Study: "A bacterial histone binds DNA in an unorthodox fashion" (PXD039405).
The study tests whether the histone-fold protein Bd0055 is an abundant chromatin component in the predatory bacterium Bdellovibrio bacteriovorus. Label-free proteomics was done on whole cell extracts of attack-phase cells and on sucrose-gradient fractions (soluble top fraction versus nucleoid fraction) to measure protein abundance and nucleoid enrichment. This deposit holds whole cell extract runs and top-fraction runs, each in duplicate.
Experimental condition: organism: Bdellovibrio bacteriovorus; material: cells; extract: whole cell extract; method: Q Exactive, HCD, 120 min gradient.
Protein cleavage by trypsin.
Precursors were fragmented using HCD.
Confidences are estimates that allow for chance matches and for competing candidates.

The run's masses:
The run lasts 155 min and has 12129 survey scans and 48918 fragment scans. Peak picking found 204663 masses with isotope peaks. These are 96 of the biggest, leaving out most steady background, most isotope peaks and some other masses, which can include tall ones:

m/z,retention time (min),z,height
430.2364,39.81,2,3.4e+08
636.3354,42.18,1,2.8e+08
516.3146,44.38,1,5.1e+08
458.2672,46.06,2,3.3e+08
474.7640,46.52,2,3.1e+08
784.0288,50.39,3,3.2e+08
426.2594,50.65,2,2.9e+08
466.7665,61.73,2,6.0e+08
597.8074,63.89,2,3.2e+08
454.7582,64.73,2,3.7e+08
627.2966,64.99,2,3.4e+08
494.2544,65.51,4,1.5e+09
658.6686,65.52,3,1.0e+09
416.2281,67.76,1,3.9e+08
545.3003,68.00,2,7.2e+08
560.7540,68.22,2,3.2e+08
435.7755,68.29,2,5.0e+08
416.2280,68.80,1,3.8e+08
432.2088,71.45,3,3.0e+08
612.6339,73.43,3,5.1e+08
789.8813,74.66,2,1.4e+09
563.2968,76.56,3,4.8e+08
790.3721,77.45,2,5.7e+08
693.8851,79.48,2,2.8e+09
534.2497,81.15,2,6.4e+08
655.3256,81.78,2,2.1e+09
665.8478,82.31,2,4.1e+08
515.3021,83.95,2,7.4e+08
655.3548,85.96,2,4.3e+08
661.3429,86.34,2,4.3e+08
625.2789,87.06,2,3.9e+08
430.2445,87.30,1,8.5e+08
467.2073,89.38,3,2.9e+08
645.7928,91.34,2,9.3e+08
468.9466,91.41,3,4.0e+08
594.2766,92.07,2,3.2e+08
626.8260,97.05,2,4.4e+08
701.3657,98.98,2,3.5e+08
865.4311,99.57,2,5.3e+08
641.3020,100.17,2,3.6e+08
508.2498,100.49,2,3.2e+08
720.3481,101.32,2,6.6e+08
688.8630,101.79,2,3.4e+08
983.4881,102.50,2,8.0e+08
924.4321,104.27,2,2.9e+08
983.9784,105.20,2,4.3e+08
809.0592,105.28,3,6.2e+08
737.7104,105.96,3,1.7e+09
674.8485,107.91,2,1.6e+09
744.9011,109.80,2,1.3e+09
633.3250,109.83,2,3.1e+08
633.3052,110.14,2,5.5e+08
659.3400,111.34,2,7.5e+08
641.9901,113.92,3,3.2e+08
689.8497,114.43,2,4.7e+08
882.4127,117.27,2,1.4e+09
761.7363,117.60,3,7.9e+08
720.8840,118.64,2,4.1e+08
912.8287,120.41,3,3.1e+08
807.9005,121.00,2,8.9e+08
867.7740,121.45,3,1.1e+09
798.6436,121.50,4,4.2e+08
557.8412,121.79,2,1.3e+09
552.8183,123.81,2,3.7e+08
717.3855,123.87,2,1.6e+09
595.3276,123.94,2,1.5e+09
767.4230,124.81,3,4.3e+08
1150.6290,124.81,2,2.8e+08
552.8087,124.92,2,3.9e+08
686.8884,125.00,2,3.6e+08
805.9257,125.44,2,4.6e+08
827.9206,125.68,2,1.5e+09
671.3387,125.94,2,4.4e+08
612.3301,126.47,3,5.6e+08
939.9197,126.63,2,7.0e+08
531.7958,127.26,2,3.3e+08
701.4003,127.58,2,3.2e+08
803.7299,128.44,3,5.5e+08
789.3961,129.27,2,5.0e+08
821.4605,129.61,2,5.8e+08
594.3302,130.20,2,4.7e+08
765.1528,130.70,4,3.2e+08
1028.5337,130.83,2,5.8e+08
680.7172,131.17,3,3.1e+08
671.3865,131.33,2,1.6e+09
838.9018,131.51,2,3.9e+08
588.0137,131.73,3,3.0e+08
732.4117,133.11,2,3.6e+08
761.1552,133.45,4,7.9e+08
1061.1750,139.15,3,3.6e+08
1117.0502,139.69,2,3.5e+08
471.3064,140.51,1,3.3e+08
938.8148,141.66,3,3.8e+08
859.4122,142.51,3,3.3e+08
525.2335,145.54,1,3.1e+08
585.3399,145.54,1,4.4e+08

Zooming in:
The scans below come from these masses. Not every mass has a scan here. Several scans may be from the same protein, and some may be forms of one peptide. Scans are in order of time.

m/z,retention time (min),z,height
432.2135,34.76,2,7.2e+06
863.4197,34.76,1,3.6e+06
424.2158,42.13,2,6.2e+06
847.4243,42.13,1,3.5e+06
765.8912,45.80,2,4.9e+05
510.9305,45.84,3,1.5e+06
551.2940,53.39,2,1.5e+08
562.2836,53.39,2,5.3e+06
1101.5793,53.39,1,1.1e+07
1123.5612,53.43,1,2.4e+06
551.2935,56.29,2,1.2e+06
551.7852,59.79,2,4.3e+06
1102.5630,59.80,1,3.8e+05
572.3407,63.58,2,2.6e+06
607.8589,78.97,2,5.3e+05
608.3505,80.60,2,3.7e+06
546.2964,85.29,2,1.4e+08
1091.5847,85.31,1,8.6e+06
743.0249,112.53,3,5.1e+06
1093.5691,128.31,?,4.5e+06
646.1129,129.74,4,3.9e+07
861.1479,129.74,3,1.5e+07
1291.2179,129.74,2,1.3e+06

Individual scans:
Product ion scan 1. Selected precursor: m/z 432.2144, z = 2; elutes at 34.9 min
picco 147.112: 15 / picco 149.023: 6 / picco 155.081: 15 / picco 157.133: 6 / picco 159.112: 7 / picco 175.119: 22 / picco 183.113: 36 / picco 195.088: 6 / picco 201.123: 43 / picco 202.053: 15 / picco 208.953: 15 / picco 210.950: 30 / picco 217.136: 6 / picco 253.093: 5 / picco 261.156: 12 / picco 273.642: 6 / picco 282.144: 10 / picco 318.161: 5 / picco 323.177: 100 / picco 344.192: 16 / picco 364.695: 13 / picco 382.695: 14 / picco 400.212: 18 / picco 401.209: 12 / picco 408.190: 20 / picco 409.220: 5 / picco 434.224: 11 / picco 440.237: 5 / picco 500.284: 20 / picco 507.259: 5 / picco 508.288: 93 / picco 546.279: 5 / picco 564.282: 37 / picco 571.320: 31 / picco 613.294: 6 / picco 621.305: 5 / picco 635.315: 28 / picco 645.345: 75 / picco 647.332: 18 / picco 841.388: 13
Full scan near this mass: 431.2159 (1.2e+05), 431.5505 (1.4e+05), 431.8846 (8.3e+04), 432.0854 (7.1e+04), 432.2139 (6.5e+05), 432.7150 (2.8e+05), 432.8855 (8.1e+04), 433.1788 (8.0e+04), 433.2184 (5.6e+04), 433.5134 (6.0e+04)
Top candidate: AM[Oxidation]HGLYR
Certainty: 95%
From: Large ribosomal subunit protein uL6 (rplF, Q6MJ27)
Fragment assignments: {"155.081": "b2-64", "175.119": "y1", "323.177": "y5(2+)", "400.212": "parent-64(2+)", "508.288": "y4", "645.345": "y5"}

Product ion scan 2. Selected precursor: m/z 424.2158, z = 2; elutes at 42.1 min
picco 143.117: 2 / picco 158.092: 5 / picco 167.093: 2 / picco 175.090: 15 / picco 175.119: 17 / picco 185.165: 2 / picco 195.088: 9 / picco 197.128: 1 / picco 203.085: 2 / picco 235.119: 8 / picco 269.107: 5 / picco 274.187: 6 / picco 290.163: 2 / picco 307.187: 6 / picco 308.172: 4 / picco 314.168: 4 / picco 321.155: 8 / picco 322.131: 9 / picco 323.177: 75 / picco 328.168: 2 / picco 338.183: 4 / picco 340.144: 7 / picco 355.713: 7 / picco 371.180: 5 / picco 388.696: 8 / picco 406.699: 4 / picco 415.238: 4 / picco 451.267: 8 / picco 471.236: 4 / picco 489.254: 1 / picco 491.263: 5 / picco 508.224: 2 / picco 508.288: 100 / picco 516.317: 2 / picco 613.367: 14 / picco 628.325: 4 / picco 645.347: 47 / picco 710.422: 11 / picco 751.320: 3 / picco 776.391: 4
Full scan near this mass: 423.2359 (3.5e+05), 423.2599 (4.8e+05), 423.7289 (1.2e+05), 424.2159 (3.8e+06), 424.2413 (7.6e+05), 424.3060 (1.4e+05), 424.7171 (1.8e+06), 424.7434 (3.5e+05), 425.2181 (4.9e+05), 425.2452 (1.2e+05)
Relative to scan 1, this peptide measures about 16.00 Da lighter. Shared peaks include that scan's y1, y4, y5 and y5(2+).
Top candidate: AMHGLYR
Certainty: 99%
From: Large ribosomal subunit protein uL6 (rplF, Q6MJ27)
Fragment assignments: {"158.092": "y1-17", "167.093": "int(HG-28)", "175.090": "a2", "175.119": "y1", "195.088": "int(HG)", "203.085": "b2", "269.107": "int(MH)", "308.172": "int(HGL)", "321.155": "y2-17", "322.131": "b3-18", "323.177": "y5(2+)", "338.183": "y2", "340.144": "b3", "388.696": "y6(2+)", "451.267": "y3", "471.236": "int(HGLY)", "491.263": "y4-17", "508.288": "y4", "628.325": "y5-17", "645.347": "y5", "776.391": "y6"}

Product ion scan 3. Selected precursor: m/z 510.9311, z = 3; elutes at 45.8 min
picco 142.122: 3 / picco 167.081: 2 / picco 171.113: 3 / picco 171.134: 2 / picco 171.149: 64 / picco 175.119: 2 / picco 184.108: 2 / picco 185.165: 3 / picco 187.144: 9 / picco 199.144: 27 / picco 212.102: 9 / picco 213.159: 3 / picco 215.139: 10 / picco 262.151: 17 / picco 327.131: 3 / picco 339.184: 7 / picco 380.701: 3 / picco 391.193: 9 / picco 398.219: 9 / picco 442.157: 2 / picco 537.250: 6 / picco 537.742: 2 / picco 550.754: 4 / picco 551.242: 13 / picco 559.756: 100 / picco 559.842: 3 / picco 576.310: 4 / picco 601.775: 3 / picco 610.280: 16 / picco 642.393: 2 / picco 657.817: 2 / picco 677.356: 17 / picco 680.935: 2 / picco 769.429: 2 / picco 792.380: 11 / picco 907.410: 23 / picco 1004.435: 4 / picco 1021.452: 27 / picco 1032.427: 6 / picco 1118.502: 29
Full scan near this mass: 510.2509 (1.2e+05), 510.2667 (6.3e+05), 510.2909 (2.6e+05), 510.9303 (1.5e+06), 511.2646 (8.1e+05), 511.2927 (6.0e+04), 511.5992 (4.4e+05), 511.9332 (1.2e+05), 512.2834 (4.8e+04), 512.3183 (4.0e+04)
Top candidate: VVLTPNDDTK[Carbamidomethyl]ESR
Certainty: 90%
From: Large ribosomal subunit protein uL6 (rplF, Q6MJ27)
Fragment assignments: {"171.149": "a2", "175.119": "y1", "184.108": "int(PN-28)", "185.165": "int(VL-28)", "187.144": "int(LT-28)", "199.144": "b2", "212.102": "int(PN)", "213.159": "int(VL)", "215.139": "int(LT)", "262.151": "y2", "327.131": "int(PND)", "339.184": "y5(2+)", "391.193": "y3", "442.157": "int(PNDD)", "550.754": "y9-18(2+)", "551.242": "y9-17(2+)", "559.756": "y9(2+)", "576.310": "y4", "610.280": "y10(2+)", "657.817": "y11-18(2+)", "677.356": "y5", "792.380": "y6", "907.410": "y7", "1004.435": "y8-17", "1021.452": "y8", "1118.502": "y9"}

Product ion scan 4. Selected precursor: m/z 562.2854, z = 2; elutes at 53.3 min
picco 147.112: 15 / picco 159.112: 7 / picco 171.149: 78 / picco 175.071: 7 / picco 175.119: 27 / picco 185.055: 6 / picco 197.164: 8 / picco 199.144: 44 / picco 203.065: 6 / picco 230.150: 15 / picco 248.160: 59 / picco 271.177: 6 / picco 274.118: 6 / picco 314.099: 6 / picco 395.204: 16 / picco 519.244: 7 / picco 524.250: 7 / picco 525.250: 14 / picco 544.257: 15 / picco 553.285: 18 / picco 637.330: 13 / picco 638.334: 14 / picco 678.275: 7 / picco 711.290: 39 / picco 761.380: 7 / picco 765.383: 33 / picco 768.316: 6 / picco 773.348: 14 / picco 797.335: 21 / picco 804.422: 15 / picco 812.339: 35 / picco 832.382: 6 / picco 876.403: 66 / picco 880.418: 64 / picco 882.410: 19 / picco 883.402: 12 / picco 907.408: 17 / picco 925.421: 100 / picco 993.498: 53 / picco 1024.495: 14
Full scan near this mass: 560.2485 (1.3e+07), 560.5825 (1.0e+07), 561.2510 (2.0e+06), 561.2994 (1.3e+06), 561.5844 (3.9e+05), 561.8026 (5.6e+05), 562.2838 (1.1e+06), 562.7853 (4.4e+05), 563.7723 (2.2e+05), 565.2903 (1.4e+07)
Top candidate: VVLTPNDDTK + a sodium ion in place of a proton (+21.982 Da) (site open)
Certainty: 90%
From: Large ribosomal subunit protein uL6 (rplF, Q6MJ27)
Fragment assignments: {"147.112": "y1", "171.149": "a2", "199.144": "b2", "230.150": "y2-18", "248.160": "y2", "553.285": "parent-18(2+)", "711.290": "y6", "761.380": "b7", "812.339": "y7", "876.403": "b8", "907.408": "y8-18", "925.421": "y8", "1024.495": "y9"}

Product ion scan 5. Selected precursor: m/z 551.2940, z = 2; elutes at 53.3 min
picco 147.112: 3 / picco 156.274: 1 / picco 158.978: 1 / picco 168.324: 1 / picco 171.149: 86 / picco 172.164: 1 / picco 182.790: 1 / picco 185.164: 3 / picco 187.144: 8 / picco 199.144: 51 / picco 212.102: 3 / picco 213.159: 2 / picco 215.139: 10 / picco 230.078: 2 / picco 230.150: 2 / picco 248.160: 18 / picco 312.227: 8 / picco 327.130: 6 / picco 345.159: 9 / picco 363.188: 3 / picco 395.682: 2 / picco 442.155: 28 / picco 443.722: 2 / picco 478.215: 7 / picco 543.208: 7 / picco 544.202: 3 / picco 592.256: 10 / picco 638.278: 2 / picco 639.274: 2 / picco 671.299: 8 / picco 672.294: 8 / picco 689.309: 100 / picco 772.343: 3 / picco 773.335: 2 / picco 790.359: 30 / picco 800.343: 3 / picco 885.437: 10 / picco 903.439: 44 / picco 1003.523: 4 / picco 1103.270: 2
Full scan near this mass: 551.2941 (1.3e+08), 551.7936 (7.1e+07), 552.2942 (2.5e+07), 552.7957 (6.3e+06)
Compared with scan 4, this peptide measures about 21.98 Da lighter. Recurring here: that scan's b2, y1 and y2. Moved by the same mass: that scan's y6 to 689.309, y7 to 790.359, y8 to 903.439.
Top candidate: VVLTPNDDTK
Certainty: 99%
From: Large ribosomal subunit protein uL6 (rplF, Q6MJ27)
Fragment assignments: {"147.112": "y1", "171.149": "a2", "185.164": "int(VL-28)", "187.144": "int(LT-28)", "199.144": "b2", "212.102": "int(PN)", "213.159": "int(VL)", "215.139": "int(LT)", "230.078": "int(ND)", "230.150": "y2-18", "248.160": "y2", "312.227": "b3", "327.130": "int(PND)", "345.159": "y6(2+)", "363.188": "y3", "395.682": "y7(2+)", "442.155": "int(PNDD)", "478.215": "y4", "592.256": "y5", "671.299": "y6-18", "689.309": "y6", "772.343": "y7-18", "773.335": "y7-17", "790.359": "y7", "885.437": "y8-18", "903.439": "y8"}

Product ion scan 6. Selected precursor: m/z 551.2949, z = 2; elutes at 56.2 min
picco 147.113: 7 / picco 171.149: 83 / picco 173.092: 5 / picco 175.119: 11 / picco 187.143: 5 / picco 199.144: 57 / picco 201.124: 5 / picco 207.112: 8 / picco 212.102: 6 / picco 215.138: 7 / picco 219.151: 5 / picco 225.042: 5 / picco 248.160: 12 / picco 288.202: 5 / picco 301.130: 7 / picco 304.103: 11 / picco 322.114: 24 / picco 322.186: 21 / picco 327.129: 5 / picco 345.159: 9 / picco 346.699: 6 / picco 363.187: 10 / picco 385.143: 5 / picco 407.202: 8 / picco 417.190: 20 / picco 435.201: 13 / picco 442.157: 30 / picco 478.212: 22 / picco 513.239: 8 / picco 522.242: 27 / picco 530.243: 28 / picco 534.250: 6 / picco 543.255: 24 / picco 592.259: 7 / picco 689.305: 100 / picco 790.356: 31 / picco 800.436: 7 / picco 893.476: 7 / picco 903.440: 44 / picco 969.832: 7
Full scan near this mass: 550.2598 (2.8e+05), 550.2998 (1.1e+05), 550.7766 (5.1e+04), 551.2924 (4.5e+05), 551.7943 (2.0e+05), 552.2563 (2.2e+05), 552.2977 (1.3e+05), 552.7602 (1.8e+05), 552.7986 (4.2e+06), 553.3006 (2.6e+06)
Same precursor as scan 5, but 3 min later. The peaks in common include scan 5's y2, y3, y4, y5, y6, y6(2+), y7 and y8.
Top candidate: VVLTPNDDTK
Certainty: 99%
From: Large ribosomal subunit protein uL6 (rplF, Q6MJ27)
Fragment assignments: {"147.113": "y1", "171.149": "a2", "187.143": "int(LT-28)", "199.144": "b2", "212.102": "int(PN)", "215.138": "int(LT)", "248.160": "y2", "327.129": "int(PND)", "345.159": "y6(2+)", "363.187": "y3", "442.157": "int(PNDD)", "478.212": "y4", "592.259": "y5", "689.305": "y6", "790.356": "y7", "903.440": "y8"}

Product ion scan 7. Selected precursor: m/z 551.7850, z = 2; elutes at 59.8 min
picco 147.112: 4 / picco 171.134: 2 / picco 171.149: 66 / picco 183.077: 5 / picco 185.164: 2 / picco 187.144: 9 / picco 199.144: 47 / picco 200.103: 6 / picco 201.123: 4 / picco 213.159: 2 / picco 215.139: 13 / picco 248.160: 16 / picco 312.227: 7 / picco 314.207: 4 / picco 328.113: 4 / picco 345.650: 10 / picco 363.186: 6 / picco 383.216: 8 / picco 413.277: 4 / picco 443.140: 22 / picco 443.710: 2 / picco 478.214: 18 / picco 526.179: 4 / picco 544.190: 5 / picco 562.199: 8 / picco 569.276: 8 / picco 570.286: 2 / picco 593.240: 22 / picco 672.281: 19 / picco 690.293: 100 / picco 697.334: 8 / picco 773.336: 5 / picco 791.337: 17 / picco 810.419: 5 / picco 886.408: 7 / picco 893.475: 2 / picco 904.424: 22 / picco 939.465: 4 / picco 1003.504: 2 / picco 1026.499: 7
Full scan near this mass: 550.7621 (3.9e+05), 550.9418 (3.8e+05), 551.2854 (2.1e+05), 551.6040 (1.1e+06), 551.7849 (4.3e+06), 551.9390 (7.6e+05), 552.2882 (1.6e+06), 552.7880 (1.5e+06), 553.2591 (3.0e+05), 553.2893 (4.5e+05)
Relative to scan 6, this peptide measures about 0.98 Da heavier. Shared peaks include scan 6's b2, y1, y2, y3 and y4. Shifted by that mass, divided by the ion's charge: scan 6's y5 to 593.240, y6 to 690.293, y6(2+) to 345.650, y7 to 791.337, y8 to 904.424.
Top candidate: VVLTPN[Deamidated]DDTK
Certainty: 99%
From: Large ribosomal subunit protein uL6 (rplF, Q6MJ27)
Fragment assignments: {"147.112": "y1", "171.149": "a2", "185.164": "int(VL-28)", "187.144": "int(LT-28)", "199.144": "b2", "213.159": "int(VL)", "215.139": "int(LT)", "248.160": "y2", "312.227": "b3", "314.207": "int(VLT)", "328.113": "int(PN[Deamidated]D)", "345.650": "y6(2+)", "363.186": "y3", "413.277": "b4", "443.140": "int(PN[Deamidated]DD)", "443.710": "y8-18(2+)", "478.214": "y4", "544.190": "int(PN[Deamidated]DDT)", "593.240": "y5", "672.281": "y6-18", "690.293": "y6", "773.336": "y7-18", "791.337": "y7", "886.408": "y8-18", "904.424": "y8"}

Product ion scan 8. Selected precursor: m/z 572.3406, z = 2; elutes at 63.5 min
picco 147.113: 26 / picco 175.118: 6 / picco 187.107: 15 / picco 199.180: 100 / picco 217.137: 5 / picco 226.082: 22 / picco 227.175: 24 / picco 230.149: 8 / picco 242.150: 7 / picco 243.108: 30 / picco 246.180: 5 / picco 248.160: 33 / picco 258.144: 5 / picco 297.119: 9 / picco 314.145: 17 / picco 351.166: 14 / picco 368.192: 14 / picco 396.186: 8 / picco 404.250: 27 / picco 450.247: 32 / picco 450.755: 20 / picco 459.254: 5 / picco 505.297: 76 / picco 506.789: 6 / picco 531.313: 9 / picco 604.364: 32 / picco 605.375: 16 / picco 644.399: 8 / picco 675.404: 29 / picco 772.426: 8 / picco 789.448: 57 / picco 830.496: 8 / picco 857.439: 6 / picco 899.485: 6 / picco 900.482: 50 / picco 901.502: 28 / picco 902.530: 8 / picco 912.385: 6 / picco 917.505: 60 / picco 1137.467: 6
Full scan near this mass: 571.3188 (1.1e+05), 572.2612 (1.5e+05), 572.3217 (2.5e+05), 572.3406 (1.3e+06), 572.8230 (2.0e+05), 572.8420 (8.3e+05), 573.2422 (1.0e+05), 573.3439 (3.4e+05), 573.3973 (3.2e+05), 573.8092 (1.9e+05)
Top candidate: LIQNAVTGVTK
Certainty: 99%
From: Large ribosomal subunit protein uL6 (rplF, Q6MJ27)
Fragment assignments: {"147.113": "y1", "199.180": "a2", "227.175": "b2", "230.149": "y2-18", "242.150": "int(IQ)", "243.108": "int(QN)", "248.160": "y2", "258.144": "int(VTG)", "314.145": "int(QNA)", "404.250": "y4", "450.247": "y9-18(2+)", "459.254": "y9(2+)", "505.297": "y5", "506.789": "y10-18(2+)", "604.364": "y6", "675.404": "y7", "772.426": "y8-17", "789.448": "y8", "899.485": "y9-18", "900.482": "y9-17", "917.505": "y9"}

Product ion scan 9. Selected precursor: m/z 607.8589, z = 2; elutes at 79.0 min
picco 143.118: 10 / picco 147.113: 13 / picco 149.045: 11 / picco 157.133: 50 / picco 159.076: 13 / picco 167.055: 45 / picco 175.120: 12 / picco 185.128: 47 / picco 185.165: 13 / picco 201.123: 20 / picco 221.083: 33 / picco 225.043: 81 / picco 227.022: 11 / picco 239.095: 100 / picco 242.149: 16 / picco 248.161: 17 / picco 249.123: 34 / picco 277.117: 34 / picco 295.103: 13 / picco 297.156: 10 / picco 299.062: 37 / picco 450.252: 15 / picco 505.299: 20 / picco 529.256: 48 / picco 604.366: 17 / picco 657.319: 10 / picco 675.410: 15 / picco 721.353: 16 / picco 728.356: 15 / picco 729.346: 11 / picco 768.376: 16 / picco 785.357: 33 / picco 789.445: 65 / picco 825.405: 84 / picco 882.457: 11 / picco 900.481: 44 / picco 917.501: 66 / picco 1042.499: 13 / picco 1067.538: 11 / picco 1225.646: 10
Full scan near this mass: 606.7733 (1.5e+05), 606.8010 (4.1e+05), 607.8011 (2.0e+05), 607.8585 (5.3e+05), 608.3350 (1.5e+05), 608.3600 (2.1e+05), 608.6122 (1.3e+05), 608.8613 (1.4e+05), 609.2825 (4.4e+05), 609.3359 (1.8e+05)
Compared with scan 8, the neutral mass is about 71.04 Da heavier. Recurring here: scan 8's y1, y2, y5, y6, y7, y8 and y9.
Top candidate: ALIQNAVTGVTK
Certainty: 99%
From: Large ribosomal subunit protein uL6 (rplF, Q6MJ27)
Fragment assignments: {"147.113": "y1", "157.133": "a2", "185.128": "b2", "248.161": "y2", "450.252": "y9-18(2+)", "505.299": "y5", "604.366": "y6", "675.410": "y7", "789.445": "y8", "900.481": "y9-17", "917.501": "y9"}

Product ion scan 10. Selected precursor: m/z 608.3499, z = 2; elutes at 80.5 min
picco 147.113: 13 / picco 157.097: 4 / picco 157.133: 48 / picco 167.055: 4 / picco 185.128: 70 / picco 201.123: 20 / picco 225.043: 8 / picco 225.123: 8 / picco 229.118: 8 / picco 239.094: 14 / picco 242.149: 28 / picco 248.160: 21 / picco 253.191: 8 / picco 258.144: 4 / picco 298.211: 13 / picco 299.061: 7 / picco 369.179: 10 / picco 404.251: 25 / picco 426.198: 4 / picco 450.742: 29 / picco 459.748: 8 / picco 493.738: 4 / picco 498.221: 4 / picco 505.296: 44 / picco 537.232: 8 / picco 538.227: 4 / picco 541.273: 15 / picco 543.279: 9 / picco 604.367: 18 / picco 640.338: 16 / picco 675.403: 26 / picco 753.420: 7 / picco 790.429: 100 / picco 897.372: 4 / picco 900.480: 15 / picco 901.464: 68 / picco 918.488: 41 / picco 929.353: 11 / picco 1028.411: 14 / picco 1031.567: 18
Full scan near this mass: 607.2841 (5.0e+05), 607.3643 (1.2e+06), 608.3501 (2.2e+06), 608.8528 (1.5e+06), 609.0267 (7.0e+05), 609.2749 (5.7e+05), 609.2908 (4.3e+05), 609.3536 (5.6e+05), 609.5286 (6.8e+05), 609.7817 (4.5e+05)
Relative to scan 9, this peptide measures about 0.98 Da heavier. Shared peaks include scan 9's b2, y1, y2, y5, y6 and y7. Shifted by that mass: that scan's y8 to 790.429, y9 to 918.488.
Top candidate: ALIQN[Deamidated]AVTGVTK
Certainty: 99%
From: Large ribosomal subunit protein uL6 (rplF, Q6MJ27)
Fragment assignments: {"147.113": "y1", "157.097": "int(GV)", "157.133": "a2", "185.128": "b2", "201.123": "int(VT)", "242.149": "int(IQ)", "248.160": "y2", "258.144": "int(VTG)", "298.211": "b3", "404.251": "y4", "450.742": "y9-18(2+)", "459.748": "y9(2+)", "505.296": "y5", "604.367": "y6", "675.403": "y7", "790.429": "y8", "900.480": "y9-18", "901.464": "y9-17", "918.488": "y9", "1031.567": "y10"}

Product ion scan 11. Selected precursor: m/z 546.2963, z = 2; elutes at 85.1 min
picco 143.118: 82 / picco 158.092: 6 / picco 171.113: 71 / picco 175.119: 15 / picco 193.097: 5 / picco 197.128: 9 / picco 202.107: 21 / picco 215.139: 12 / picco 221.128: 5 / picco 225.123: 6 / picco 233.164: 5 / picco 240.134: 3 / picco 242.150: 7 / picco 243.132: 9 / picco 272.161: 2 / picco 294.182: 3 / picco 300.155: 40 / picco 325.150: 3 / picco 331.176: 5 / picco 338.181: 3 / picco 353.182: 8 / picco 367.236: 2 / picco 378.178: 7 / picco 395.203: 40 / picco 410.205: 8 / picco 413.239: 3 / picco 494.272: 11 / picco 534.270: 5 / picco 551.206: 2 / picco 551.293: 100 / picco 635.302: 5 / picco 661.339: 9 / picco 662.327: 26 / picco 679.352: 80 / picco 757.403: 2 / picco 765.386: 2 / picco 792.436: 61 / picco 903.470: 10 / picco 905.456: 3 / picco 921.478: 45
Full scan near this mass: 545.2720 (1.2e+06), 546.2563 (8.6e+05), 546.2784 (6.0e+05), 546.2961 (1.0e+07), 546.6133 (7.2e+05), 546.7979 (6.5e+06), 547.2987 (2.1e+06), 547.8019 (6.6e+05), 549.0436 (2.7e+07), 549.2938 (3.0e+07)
Top candidate: GLELQGVGYR
Certainty: 99%
From: Large ribosomal subunit protein uL6 (rplF, Q6MJ27)
Fragment assignments: {"143.118": "a2", "158.092": "y1-17", "171.113": "b2", "175.119": "y1", "215.139": "int(LE-28)", "225.123": "int(LE-18)", "242.150": "int(LQ)", "243.132": "int(LE)", "272.161": "a3", "300.155": "b3", "338.181": "y2", "378.178": "y3-17", "395.203": "y3", "413.239": "b4", "494.272": "y4", "534.270": "y5-17", "551.293": "y5", "662.327": "y6-17", "679.352": "y6", "792.436": "y7", "903.470": "y8-18", "921.478": "y8"}

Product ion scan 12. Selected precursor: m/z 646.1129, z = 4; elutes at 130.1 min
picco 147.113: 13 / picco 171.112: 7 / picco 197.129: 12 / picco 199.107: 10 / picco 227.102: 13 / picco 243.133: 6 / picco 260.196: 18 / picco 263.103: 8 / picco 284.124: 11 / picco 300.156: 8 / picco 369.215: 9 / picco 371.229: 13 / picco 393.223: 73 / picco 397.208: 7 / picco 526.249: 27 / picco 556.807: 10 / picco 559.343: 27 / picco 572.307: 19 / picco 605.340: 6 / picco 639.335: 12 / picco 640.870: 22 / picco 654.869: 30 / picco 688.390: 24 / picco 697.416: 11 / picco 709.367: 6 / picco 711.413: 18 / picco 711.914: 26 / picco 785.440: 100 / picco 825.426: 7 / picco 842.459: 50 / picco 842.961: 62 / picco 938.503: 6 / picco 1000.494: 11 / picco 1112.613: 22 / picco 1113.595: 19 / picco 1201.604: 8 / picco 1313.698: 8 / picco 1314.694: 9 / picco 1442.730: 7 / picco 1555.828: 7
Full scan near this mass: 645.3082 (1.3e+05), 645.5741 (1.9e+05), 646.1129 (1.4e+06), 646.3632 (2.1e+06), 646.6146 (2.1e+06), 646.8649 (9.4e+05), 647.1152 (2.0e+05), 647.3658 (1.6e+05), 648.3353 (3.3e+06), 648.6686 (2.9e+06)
Top candidate: KLELSLGFSHPVIFDIPEGIEIK
Certainty: 99%
From: Large ribosomal subunit protein uL6 (rplF, Q6MJ27)
Fragment assignments: {"147.113": "y1", "171.112": "int(LG)", "197.129": "int(PV)", "199.107": "int(PE-28)", "227.102": "int(PE)", "243.133": "int(LE)", "260.196": "y2", "263.103": "int(FD)", "284.124": "int(PEG)", "300.156": "int(EGI)", "371.229": "b3", "393.223": "y7(2+)", "397.208": "int(IPEG)", "526.249": "int(PEGIE)", "556.807": "b10(2+)", "559.343": "y5", "572.307": "y10-17(2+)", "605.340": "b11(2+)", "639.335": "int(PEGIEI)", "654.869": "b12(2+)", "688.390": "y6", "711.413": "b13(2+)", "711.914": "b13(2+) iso1", "785.440": "y7", "842.459": "b15(2+)", "842.961": "b15(2+) iso1", "1112.613": "b10"}

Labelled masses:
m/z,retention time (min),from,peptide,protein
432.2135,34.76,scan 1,AM[Oxidation]HGLYR,rplF
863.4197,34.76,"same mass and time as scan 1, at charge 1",AM[Oxidation]HGLYR,rplF
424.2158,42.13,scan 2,AMHGLYR,rplF
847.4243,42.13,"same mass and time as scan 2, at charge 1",AMHGLYR,rplF
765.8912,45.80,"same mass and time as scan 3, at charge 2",VVLTPNDDTK[Carbamidomethyl]ESR,rplF
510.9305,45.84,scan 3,VVLTPNDDTK[Carbamidomethyl]ESR,rplF
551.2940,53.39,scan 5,VVLTPNDDTK,rplF
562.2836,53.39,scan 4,VVLTPNDDTK with a sodium ion in place of a proton (+21.982 Da) (unlocalised),rplF
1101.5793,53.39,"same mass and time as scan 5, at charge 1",VVLTPNDDTK,rplF
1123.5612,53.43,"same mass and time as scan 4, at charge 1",VVLTPNDDTK with a sodium ion in place of a proton (+21.982 Da); the site is not settled,rplF
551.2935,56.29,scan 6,VVLTPNDDTK,rplF
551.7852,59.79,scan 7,VVLTPN[Deamidated]DDTK,rplF
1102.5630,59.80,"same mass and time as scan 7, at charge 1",VVLTPN[Deamidated]DDTK,rplF
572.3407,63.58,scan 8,LIQNAVTGVTK,rplF
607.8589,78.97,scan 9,ALIQNAVTGVTK,rplF
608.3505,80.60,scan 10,ALIQN[Deamidated]AVTGVTK,rplF
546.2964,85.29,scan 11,GLELQGVGYR,rplF
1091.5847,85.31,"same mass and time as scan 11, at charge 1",GLELQGVGYR,rplF
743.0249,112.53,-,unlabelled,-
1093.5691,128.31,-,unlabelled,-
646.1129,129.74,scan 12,KLELSLGFSHPVIFDIPEGIEIK,rplF
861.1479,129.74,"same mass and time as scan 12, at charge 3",KLELSLGFSHPVIFDIPEGIEIK,rplF
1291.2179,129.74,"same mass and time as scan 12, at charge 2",KLELSLGFSHPVIFDIPEGIEIK,rplF

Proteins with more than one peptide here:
- Scans 1, 2, 3, 4, 5, 6, 7, 8, 9, 10, 11 and 12: 7 peptides of Large ribosomal subunit protein uL6 (rplF, Q6MJ27). These scans cover residues 51-82, 87-96 and 103-125 of its 180 residues.